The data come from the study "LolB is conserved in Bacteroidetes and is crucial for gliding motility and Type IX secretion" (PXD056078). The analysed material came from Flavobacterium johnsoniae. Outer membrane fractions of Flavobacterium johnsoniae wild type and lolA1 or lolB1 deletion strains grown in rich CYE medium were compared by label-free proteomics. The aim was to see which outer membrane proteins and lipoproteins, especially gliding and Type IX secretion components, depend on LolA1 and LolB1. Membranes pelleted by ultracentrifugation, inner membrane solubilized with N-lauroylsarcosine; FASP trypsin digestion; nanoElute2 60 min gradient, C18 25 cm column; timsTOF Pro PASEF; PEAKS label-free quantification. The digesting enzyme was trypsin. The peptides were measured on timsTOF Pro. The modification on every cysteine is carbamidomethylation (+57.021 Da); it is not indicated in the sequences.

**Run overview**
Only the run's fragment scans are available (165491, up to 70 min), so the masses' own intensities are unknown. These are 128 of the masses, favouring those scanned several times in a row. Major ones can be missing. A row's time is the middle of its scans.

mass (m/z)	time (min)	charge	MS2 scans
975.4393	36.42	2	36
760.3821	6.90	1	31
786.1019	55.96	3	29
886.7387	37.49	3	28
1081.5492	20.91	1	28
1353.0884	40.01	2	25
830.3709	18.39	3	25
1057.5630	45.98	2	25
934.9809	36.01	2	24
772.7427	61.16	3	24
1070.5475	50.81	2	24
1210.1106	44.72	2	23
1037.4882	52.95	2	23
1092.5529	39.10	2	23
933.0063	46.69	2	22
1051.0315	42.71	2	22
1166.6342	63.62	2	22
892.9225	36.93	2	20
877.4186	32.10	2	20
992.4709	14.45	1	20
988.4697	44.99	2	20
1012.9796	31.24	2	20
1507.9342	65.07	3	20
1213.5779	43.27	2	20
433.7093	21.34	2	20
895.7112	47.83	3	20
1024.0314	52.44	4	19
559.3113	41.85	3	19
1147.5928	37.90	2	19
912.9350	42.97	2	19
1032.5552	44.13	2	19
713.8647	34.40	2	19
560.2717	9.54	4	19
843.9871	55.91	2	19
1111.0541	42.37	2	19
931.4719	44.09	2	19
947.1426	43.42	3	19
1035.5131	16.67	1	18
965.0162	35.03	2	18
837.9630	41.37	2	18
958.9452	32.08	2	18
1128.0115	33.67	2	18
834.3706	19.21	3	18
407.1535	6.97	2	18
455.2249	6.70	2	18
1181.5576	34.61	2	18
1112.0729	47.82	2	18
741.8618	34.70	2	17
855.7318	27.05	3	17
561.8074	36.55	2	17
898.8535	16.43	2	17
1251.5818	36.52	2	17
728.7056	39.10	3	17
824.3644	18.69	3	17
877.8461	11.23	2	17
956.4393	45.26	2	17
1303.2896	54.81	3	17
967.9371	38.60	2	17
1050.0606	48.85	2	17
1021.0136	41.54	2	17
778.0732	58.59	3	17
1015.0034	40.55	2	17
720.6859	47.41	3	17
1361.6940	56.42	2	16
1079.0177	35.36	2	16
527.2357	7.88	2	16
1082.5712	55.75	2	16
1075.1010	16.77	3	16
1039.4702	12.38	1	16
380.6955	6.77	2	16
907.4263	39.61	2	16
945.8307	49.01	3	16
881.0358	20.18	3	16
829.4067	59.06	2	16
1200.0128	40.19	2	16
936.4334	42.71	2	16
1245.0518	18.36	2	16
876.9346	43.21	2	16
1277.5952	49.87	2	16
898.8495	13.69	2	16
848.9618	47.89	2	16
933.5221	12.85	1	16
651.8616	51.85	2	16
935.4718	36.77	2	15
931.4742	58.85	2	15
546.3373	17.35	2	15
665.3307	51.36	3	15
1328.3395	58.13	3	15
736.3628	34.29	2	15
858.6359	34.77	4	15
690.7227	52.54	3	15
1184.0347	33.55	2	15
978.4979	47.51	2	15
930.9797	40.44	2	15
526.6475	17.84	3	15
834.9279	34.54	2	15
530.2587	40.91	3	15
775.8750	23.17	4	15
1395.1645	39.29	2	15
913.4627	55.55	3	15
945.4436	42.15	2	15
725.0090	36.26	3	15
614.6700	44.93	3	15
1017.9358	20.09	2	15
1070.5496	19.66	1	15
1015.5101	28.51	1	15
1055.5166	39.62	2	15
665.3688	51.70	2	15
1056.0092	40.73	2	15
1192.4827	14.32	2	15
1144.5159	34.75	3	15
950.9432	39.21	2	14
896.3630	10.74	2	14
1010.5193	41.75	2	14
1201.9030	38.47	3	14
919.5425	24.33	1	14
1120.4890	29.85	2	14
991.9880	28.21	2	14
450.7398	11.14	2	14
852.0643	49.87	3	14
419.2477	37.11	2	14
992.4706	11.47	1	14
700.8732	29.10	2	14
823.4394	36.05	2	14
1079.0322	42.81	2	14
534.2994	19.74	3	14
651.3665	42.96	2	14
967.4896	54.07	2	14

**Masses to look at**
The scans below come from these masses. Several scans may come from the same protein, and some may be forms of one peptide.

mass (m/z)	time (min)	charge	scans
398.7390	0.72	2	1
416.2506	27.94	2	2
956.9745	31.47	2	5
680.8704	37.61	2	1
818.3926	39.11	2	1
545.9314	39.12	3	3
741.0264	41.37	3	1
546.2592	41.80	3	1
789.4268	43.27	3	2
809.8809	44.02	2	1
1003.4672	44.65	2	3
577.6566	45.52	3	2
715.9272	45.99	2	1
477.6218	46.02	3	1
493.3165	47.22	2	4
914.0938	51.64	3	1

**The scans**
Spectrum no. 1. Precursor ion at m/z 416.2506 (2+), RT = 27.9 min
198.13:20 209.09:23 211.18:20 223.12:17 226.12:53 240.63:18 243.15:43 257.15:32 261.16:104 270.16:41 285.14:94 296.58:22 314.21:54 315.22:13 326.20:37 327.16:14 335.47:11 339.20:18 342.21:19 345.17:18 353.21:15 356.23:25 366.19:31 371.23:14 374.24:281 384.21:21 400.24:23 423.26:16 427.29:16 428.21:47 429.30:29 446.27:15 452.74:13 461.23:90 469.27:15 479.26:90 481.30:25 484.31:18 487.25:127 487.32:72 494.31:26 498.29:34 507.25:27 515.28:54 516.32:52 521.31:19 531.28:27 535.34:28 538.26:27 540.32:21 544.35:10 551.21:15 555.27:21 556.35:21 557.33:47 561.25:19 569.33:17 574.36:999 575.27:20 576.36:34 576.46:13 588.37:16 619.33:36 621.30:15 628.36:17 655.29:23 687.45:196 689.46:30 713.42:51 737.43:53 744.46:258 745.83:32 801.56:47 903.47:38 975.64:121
Peak annotations: 243.15 y_2-H2O, 261.16 y_2, 314.21 int(ISI), 345.17 b_4, 356.23 y_3-H2O, 371.23 int(GISI), 374.24 y_3, 427.29 int(ISIL), 487.32 y_4, 556.35 y_5-H2O, 557.33 y_5-NH3, 574.36 y_5, 687.45 y_6, 744.46 y_7
Putative peptide: SGISILNK
ID confidence: 0.99

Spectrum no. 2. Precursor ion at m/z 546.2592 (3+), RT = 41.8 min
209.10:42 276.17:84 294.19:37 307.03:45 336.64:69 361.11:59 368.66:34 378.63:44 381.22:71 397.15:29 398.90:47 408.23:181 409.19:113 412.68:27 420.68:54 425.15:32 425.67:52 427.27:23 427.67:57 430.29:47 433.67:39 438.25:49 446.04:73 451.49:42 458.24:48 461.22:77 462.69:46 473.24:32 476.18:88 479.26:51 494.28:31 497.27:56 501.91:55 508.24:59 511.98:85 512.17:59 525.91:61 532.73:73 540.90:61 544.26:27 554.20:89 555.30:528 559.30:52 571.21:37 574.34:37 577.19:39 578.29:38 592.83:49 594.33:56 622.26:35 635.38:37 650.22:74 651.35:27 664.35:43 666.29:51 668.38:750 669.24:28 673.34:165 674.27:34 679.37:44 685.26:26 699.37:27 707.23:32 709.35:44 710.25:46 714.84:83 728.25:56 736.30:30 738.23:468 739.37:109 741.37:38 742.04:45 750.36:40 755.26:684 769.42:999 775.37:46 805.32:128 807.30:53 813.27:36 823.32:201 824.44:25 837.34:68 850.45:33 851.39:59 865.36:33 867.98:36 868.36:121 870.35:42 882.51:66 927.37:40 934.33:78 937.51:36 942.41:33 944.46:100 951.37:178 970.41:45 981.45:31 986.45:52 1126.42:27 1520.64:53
Peak annotations: 294.19 y_2, 397.15 b_4, 408.23 y_3, 409.19 int(FNF), 425.15 int(N(+0.98)GHD), 425.67 b_8-H2O^2, 476.18 b_9-H2O^2, 512.17 b_5, 532.73 b_10-H2O^2, 555.30 y_4, 651.35 y_5-NH3, 668.38 y_5, 709.35 y_12-NH3^2, 738.23 b_7-NH3, 755.26 b_7, 769.42 y_6, 775.37 y_13^2, 882.51 y_7, 951.37 b_9-H2O
Putative peptide: SN(+0.98)GHDENLTLFNFK
ID confidence: 0.95

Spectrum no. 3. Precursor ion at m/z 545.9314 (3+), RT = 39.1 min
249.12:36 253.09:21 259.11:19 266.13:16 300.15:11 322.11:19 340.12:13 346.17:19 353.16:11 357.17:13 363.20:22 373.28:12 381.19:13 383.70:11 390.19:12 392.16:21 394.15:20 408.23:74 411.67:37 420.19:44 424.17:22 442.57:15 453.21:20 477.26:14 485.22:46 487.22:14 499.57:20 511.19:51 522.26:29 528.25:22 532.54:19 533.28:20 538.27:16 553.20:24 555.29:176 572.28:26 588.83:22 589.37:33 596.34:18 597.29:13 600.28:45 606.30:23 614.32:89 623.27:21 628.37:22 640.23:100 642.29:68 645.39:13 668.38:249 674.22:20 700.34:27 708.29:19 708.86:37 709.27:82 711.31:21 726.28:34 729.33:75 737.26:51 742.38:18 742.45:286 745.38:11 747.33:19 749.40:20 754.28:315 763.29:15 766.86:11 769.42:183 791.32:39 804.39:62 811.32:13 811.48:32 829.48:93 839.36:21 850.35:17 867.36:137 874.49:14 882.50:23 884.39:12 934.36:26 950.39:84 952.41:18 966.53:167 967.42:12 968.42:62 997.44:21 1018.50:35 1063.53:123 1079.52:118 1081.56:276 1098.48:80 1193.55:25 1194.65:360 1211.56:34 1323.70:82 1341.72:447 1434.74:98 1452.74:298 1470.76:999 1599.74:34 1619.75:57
Against scan 2, this peptide measures about 0.98 Da lighter. The peaks in common include scan 2's y_3, y_4, y_5, y_6 and y_7. Moved by the same mass: that scan's b_5 to 511.19, b_7 to 754.28.
Peak annotations: 408.23 y_3, 511.19 b_5, 538.27 y_4-NH3, 555.29 y_4, 640.23 b_6, 668.38 y_5, 708.86 y_12-H2O^2, 726.28 a_7, 737.26 b_7-NH3, 754.28 b_7, 769.42 y_6, 850.35 b_8-NH3, 867.36 b_8, 882.50 y_7, 950.39 b_9-H2O, 968.42 b_9
Putative peptide: SNGHDENLTLFNFK
ID confidence: 0.99

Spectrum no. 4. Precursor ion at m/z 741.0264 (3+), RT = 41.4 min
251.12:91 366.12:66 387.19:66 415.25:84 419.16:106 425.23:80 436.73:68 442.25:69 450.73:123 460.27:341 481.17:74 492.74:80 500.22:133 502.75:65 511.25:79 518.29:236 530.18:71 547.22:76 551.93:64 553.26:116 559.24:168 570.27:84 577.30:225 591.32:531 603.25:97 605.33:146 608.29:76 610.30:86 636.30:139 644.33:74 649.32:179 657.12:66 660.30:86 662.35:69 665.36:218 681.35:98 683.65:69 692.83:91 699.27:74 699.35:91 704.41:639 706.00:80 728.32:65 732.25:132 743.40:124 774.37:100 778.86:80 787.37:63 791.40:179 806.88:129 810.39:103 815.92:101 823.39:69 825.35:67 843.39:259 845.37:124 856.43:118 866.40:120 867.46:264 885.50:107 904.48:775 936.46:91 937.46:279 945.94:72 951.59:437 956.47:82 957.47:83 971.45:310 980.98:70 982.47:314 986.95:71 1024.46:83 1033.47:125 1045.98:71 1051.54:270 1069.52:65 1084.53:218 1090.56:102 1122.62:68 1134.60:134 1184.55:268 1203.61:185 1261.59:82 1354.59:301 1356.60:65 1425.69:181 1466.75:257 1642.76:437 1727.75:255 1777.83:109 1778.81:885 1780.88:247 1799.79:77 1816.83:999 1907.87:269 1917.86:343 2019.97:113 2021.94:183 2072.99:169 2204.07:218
Peak annotations: 425.23 y_7-H2O^2, 460.27 y_4, 591.32 y_5, 605.33 b_5, 704.41 y_6, 806.88 b_14-H2O^2, 867.46 y_7, 936.46 b_8, 1069.52 y_9, 1184.55 y_10, 1354.59 b_12, 1727.75 y_15-H2O
Putative peptide: SKLFEETTTDSDYLMAIEK
ID confidence: 0.90

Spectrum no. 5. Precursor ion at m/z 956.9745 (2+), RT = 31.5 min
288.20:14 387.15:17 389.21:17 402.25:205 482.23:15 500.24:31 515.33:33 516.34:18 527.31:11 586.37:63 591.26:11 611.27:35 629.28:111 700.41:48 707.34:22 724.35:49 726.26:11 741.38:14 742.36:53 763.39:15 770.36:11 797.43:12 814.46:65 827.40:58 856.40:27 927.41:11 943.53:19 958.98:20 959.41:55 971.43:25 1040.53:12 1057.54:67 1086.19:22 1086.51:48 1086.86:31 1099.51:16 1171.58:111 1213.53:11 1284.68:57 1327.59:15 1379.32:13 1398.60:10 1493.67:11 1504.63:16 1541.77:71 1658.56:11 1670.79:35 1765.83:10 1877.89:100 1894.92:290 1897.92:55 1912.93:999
Peak annotations: 288.20 y_2, 387.15 int(EQE), 402.25 y_3, 482.23 b_4-H2O, 500.24 b_4, 515.33 y_4, 586.37 y_5, 611.27 b_5-H2O, 629.28 b_5, 700.41 y_6, 724.35 b_6-H2O, 742.36 b_6, 797.43 y_7-NH3, 814.46 y_7, 827.40 y_14-NH3^2, 856.40 b_7, 971.43 b_8, 1040.53 y_9-NH3, 1057.54 y_9, 1099.51 b_9, 1171.58 y_10, 1213.53 b_10, 1284.68 y_11, 1327.59 b_11, 1398.60 b_12, 1493.67 b_13-H2O, 1541.77 y_13, 1670.79 y_14, 1912.93 prec
Putative peptide: EIEQELNDQNNAINIR
ID confidence: 0.99

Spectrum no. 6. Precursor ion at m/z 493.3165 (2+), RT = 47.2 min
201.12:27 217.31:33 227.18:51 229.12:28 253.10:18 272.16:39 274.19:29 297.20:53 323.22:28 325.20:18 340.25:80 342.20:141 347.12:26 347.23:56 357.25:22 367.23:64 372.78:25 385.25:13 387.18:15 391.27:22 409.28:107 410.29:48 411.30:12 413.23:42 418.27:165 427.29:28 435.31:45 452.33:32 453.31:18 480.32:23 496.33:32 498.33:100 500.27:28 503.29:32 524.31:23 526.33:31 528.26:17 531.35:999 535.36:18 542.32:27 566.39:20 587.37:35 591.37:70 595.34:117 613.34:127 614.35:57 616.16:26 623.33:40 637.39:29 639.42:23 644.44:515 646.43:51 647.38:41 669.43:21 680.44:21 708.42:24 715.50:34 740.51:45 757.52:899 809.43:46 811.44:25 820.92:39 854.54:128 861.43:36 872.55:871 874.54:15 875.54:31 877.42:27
Peak annotations: 201.12 a_2, 227.18 int(LI), 229.12 b_2, 272.16 int(LAS), 342.20 b_3, 347.23 y_3, 385.25 int(ILAS), 418.27 y_4, 531.35 y_5, 644.44 y_6, 708.42 b_7-H2O, 757.52 y_7, 854.54 y_8-H2O, 872.55 y_8
Putative peptide: LDLILASLK
ID confidence: 0.99

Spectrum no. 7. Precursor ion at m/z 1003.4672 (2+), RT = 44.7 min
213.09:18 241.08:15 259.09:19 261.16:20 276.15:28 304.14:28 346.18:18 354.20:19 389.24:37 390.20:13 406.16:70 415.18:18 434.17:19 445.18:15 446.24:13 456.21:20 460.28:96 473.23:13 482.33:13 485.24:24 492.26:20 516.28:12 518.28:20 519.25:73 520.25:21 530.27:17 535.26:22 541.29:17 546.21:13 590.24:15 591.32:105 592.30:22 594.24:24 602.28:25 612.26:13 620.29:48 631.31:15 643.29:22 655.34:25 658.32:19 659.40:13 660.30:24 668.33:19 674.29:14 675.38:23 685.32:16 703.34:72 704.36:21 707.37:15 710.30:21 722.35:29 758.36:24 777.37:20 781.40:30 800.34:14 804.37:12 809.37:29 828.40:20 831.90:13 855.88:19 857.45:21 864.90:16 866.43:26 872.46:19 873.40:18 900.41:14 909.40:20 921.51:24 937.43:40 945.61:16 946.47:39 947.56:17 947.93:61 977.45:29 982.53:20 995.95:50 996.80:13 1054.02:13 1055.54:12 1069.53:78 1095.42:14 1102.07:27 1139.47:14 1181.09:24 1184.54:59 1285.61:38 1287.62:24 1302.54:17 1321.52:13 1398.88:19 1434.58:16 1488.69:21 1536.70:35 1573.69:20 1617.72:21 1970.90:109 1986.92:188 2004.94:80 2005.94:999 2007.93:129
Compared with scan 4, this peptide measures about 215.14 Da lighter. The peaks in common include scan 4's y_4, y_5, y_9 and y_10. Shifted by that mass: scan 4's b_5 to 390.20 (b_3 here), b_12 to 1139.47 (b_10 here).
Peak annotations: 261.16 b_2, 276.15 y_2, 389.24 y_3, 390.20 b_3, 406.16 int(FEE), 460.28 y_4, 519.25 b_4, 535.26 y_9^2, 591.32 y_5, 602.28 b_5-H2O, 620.29 b_5, 643.29 y_11^2, 685.32 y_12-NH3^2, 703.34 b_6-H2O, 804.37 b_7-H2O, 873.40 y_15^2, 937.43 b_8, 1069.53 y_9, 1139.47 b_10, 1184.54 y_10, 1285.61 y_11, 1302.54 b_11, 1617.72 b_14, 2005.94 prec
Putative peptide: LFEETTTDSDYLMAIEK
ID confidence: 0.99

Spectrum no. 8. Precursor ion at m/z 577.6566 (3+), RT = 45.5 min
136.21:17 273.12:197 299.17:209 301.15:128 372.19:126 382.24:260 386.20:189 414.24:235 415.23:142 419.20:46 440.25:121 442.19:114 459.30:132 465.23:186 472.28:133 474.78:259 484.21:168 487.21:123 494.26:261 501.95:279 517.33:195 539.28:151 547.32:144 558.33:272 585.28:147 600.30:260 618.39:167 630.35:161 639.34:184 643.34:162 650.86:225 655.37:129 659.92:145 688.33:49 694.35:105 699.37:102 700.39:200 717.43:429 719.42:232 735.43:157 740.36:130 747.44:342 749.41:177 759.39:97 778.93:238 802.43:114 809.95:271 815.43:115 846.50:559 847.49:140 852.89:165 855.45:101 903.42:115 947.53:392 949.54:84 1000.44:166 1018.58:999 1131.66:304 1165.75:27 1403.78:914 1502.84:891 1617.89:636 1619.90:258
Peak annotations: 273.12 int(SNA), 299.17 int(NAL), 415.23 y_7-NH3^2, 472.28 int(ETKL), 517.33 y_4, 600.30 b_6, 618.39 y_5, 747.44 y_6, 846.50 y_7, 947.53 y_8, 1018.58 y_9, 1131.66 y_10, 1403.78 y_13, 1502.84 y_14, 1617.89 y_15
Putative peptide: IDVSNALATVETKLEK
ID confidence: 0.99

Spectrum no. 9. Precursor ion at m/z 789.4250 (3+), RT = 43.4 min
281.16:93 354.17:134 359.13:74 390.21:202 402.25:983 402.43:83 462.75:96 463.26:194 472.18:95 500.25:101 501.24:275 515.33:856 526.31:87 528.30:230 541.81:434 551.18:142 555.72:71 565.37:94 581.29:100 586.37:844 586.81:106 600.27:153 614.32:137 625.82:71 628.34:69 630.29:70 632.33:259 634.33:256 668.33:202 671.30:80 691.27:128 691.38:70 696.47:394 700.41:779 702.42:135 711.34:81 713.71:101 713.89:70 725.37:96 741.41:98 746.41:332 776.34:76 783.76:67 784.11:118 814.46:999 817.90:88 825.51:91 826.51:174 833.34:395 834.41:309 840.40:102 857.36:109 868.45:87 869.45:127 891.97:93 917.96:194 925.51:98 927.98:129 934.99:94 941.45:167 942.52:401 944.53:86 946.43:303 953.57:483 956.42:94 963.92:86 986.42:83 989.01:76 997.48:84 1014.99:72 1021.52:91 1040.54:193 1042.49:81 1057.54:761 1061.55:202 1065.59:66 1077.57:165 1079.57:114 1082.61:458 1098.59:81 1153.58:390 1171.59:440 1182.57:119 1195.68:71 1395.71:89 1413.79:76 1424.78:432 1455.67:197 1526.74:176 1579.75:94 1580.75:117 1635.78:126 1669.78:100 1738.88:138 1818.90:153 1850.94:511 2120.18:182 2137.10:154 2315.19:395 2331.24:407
Relative to scan 5, the neutral mass is about 453.32 Da heavier. Shared peaks include scan 5's y_3, y_4, y_5, y_6, y_7, y_9 and y_10. Shifted by that mass: that scan's b_4 to 953.57 (b_8 here), b_5 to 1082.61 (b_9 here), b_6 to 1195.68 (b_10 here).
Peak annotations: 402.25 y_3, 463.26 y_8-NH3^2, 472.18 int(NDQN), 515.33 y_4, 541.81 b_9^2, 565.37 b_5-H2O, 586.37 y_5, 634.33 y_11-NH3^2, 696.47 b_6, 700.41 y_6, 783.76 prec-NH3^3, 814.46 y_7, 825.51 b_7, 917.96 b_16-NH3^2, 942.52 y_8, 953.57 b_8, 1057.54 y_9, 1065.59 b_9-NH3, 1077.57 y_18^2, 1082.61 b_9, 1153.58 y_10-H2O, 1171.59 y_10, 1195.68 b_10, 1395.71 y_12-H2O, 1424.78 b_12, 2137.10 y_18-NH3
Putative peptide: IVLKEIEQELNDQNNAINIR
ID confidence: 0.99

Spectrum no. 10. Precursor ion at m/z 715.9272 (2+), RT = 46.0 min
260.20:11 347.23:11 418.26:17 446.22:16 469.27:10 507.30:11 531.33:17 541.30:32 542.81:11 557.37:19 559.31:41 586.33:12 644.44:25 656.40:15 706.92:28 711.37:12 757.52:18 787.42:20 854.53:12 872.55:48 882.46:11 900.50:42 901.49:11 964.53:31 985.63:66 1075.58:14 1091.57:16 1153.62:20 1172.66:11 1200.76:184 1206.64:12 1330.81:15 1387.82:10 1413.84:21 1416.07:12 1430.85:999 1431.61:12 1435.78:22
Compared with scan 6, this peptide measures about 445.22 Da heavier. Recurring here: that scan's y_3, y_4, y_6, y_7 and y_8. Moved by the same mass: scan 6's b_3 to 787.42 (b_7 here).
Peak annotations: 260.20 y_2, 347.23 y_3, 418.26 y_4, 446.22 b_4, 507.30 b_9^2, 541.30 b_5-H2O, 542.81 b_10^2, 557.37 y_10^2, 559.31 b_5, 586.33 b_11^2, 644.44 y_6, 656.40 y_12-H2O^2, 706.92 prec-H2O^2, 757.52 y_7, 787.42 b_7, 854.53 y_8-H2O, 872.55 y_8, 900.50 b_8, 985.63 y_9, 1200.76 y_11, 1430.85 prec
Putative peptide: TESKLDLILASLK
ID confidence: 0.99

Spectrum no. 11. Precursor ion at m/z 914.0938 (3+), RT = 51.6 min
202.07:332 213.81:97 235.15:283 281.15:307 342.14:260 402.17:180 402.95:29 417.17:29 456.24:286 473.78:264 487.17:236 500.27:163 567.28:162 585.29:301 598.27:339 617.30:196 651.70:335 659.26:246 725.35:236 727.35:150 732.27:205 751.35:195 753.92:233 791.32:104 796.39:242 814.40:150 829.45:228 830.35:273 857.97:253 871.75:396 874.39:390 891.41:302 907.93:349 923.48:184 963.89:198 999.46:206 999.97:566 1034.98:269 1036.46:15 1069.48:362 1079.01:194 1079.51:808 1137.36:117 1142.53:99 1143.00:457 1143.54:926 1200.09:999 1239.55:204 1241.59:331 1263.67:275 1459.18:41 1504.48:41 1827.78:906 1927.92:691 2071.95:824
Peak annotations: 281.15 y_5-H2O^2, 456.24 b_5, 567.28 b_6-H2O, 585.29 b_6, 725.35 b_8-H2O, 796.39 b_9-H2O, 814.40 b_9, 829.45 y_7, 999.46 y_18^2, 1034.98 y_19^2, 1069.48 y_20-H2O^2, 1143.00 y_21^2
Putative peptide: AGDVLESAANDAEFEGSTFHLFGDIK
ID confidence: 0.60

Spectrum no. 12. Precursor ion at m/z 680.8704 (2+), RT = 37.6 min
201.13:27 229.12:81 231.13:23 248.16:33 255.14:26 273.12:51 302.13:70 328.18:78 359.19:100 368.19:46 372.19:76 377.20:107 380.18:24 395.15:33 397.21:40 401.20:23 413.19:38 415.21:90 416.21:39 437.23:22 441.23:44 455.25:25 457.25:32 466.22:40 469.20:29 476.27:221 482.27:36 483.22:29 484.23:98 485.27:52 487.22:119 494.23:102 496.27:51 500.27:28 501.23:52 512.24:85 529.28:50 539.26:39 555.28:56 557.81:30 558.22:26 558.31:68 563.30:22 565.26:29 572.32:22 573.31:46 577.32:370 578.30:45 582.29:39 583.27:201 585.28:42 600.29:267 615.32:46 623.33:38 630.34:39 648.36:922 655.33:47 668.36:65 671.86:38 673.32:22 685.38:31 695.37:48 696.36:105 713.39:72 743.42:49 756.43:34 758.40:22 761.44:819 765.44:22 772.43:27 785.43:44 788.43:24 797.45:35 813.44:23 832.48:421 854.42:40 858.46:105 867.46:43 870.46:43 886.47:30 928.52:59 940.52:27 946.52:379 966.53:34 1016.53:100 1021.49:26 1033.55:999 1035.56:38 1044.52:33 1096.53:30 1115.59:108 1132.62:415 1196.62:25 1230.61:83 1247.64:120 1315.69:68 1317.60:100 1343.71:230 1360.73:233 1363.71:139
Relative to scan 8, this peptide measures about 370.22 Da lighter. Shared peaks include that scan's b_6. Moved by the same mass: scan 8's y_5 to 248.16 (y_2 here), y_6 to 377.20 (y_3 here), y_7 to 476.27 (y_4 here), y_8 to 577.32 (y_5 here), y_9 to 648.36 (y_6 here).
Peak annotations: 201.13 a_2, 229.12 b_2, 248.16 y_2, 328.18 b_3, 359.19 y_3-H2O, 372.19 int(VSNA), 377.20 y_3, 397.21 b_4-H2O, 415.21 b_4, 476.27 y_4, 512.24 b_5-NH3, 557.81 y_11-H2O^2, 558.31 y_11-NH3^2, 577.32 y_5, 582.29 b_6-H2O, 583.27 b_6-NH3, 600.29 b_6, 615.32 y_12-H2O^2, 630.34 y_6-H2O, 648.36 y_6, 671.86 prec-H2O^2, 695.37 b_7-H2O, 696.36 b_7-NH3, 713.39 b_7, 743.42 y_7-H2O, 761.44 y_7, 832.48 y_8, 867.46 b_9-H2O, 928.52 y_9-H2O, 946.52 y_9, 966.53 b_10-H2O, 1016.53 y_10-NH3, 1033.55 y_10, 1096.53 b_11-NH3, 1115.59 y_11-NH3, 1132.62 y_11, 1196.62 b_12-H2O, 1230.61 y_12-NH3, 1247.64 y_12, 1360.73 prec
Putative peptide: IDVSNALATVETK
ID confidence: 0.99

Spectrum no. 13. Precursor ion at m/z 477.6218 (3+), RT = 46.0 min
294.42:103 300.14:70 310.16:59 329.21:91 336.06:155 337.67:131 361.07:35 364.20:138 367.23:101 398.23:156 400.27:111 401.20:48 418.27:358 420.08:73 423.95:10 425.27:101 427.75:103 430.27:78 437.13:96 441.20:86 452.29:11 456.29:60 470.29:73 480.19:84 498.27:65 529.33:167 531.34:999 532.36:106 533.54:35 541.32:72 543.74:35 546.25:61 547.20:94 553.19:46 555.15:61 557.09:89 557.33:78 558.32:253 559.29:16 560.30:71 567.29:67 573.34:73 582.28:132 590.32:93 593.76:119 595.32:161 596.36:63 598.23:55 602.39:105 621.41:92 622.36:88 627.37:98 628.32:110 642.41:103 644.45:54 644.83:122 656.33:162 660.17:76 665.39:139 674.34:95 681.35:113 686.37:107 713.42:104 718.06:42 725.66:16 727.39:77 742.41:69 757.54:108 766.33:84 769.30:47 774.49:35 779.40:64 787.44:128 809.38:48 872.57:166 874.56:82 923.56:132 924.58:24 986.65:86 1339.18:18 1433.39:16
Against scan 6, this peptide measures about 445.23 Da heavier. Recurring here: scan 6's y_4 and y_5. Moved by the same mass: scan 6's b_2 to 674.34 (b_6 here).
Peak annotations: 329.21 y_3-H2O, 337.67 b_6^2, 418.27 y_4, 470.29 int(KLDL), 531.34 y_5, 559.29 b_5, 656.33 b_6-H2O, 665.39 y_12^2, 674.34 b_6
Putative peptide: TESKLDLILASLK
ID confidence: 0.90

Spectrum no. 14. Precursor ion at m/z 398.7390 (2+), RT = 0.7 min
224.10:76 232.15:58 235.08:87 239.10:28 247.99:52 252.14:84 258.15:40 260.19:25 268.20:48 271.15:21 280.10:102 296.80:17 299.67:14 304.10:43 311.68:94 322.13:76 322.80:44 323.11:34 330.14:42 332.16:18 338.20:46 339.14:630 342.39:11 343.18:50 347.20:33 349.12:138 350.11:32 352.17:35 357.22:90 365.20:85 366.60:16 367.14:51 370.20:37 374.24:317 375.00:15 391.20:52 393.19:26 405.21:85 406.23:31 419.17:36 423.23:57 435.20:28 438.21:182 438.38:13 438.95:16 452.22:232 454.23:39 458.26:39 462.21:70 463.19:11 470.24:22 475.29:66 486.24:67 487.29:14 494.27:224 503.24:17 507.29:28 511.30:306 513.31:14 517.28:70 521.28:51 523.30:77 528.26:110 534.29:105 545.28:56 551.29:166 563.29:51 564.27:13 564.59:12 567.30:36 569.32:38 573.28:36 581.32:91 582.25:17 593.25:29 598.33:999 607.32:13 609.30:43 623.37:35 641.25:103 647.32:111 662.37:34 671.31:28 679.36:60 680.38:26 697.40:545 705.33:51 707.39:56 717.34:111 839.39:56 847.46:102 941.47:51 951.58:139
Peak annotations: 260.19 y_2, 299.67 y_5^2, 339.14 int(SHN), 357.22 y_3-NH3, 365.20 int(HNI), 374.24 y_3, 423.23 b_4, 452.22 int(SHNI), 494.27 y_4-NH3, 511.30 y_4, 598.33 y_5, 680.38 y_6-NH3, 697.40 y_6
Putative peptide: VVSHNIK
ID confidence: 0.99

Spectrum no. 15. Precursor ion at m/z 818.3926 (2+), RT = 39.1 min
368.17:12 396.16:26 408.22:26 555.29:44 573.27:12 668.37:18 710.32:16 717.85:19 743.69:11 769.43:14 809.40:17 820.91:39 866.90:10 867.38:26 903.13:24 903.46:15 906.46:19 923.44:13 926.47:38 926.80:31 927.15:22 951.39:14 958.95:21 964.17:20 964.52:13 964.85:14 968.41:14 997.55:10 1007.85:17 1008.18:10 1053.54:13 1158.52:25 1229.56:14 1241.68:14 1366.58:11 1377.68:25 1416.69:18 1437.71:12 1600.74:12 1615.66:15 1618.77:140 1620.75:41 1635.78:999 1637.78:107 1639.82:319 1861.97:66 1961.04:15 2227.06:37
Same neutral mass as scan 3, at another charge and at about the same time. Recurring here: that scan's b_9, y_3, y_4, y_5 and y_6.
Peak annotations: 368.17 a_4, 396.16 b_4, 408.22 y_3, 555.29 y_4, 668.37 y_5, 717.85 y_12^2, 769.43 y_6, 951.39 b_9-NH3, 968.41 b_9, 1377.68 y_11, 1416.69 y_12-H2O, 1635.78 prec
Putative peptide: SNGHDENLTLFNFK
ID confidence: 0.90

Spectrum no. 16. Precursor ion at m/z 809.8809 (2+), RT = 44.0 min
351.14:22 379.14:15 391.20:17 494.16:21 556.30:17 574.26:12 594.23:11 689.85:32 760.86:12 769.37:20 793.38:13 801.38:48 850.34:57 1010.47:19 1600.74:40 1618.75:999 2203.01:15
Peak annotations: 351.14 a_4, 379.14 b_4, 391.20 y_3-NH3, 494.16 b_5, 801.38 prec-NH3^2, 850.34 b_8, 1618.75 prec
Putative peptide: SN(-17.03)GHDENLTLFNFK
ID confidence: 0.35

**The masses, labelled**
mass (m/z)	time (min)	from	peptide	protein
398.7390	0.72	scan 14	VVSHNIK	MscS Mechanosensitive ion channel (A5FI89)
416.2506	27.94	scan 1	SGISILNK	MscS Mechanosensitive ion channel (A5FI89)
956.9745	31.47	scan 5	EIEQELNDQNNAINIR	MscS Mechanosensitive ion channel (A5FI89)
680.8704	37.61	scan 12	IDVSNALATVETK	MscS Mechanosensitive ion channel (A5FI89)
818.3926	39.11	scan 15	SNGHDENLTLFNFK	MscS Mechanosensitive ion channel (A5FI89)
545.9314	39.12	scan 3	SNGHDENLTLFNFK	MscS Mechanosensitive ion channel (A5FI89)
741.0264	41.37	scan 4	SKLFEETTTDSDYLMAIEK	MscS Mechanosensitive ion channel (A5FI89)
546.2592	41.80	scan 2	SN(+0.98)GHDENLTLFNFK	MscS Mechanosensitive ion channel (A5FI89)
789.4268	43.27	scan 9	IVLKEIEQELNDQNNAINIR	MscS Mechanosensitive ion channel (A5FI89)
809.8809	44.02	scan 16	SN(-17.03)GHDENLTLFNFK (only a guess)	MscS Mechanosensitive ion channel (A5FI89), if the peptide is right
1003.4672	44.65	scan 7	LFEETTTDSDYLMAIEK	MscS Mechanosensitive ion channel (A5FI89)
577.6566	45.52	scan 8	IDVSNALATVETKLEK	MscS Mechanosensitive ion channel (A5FI89)
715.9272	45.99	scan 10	TESKLDLILASLK	MscS Mechanosensitive ion channel (A5FI89)
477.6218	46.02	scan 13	TESKLDLILASLK	MscS Mechanosensitive ion channel (A5FI89)
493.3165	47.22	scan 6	LDLILASLK	MscS Mechanosensitive ion channel (A5FI89)
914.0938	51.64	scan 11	AGDVLESAANDAEFEGSTFHLFGDIK (uncertain)	MscS Mechanosensitive ion channel (A5FI89), if the peptide is right

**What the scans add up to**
- Scans 1, 2, 3, 4, 5, 6, 7, 8, 9, 10, 12, 13, 14 and 15: 11 peptides of MscS Mechanosensitive ion channel (Fjoh_2049, A5FI89). These scans cover residues 38-56, 84-96, 110-129, 199-222, 237-243 and 287-300 of its 783 residues. Scans 11 and 16 may belong here too.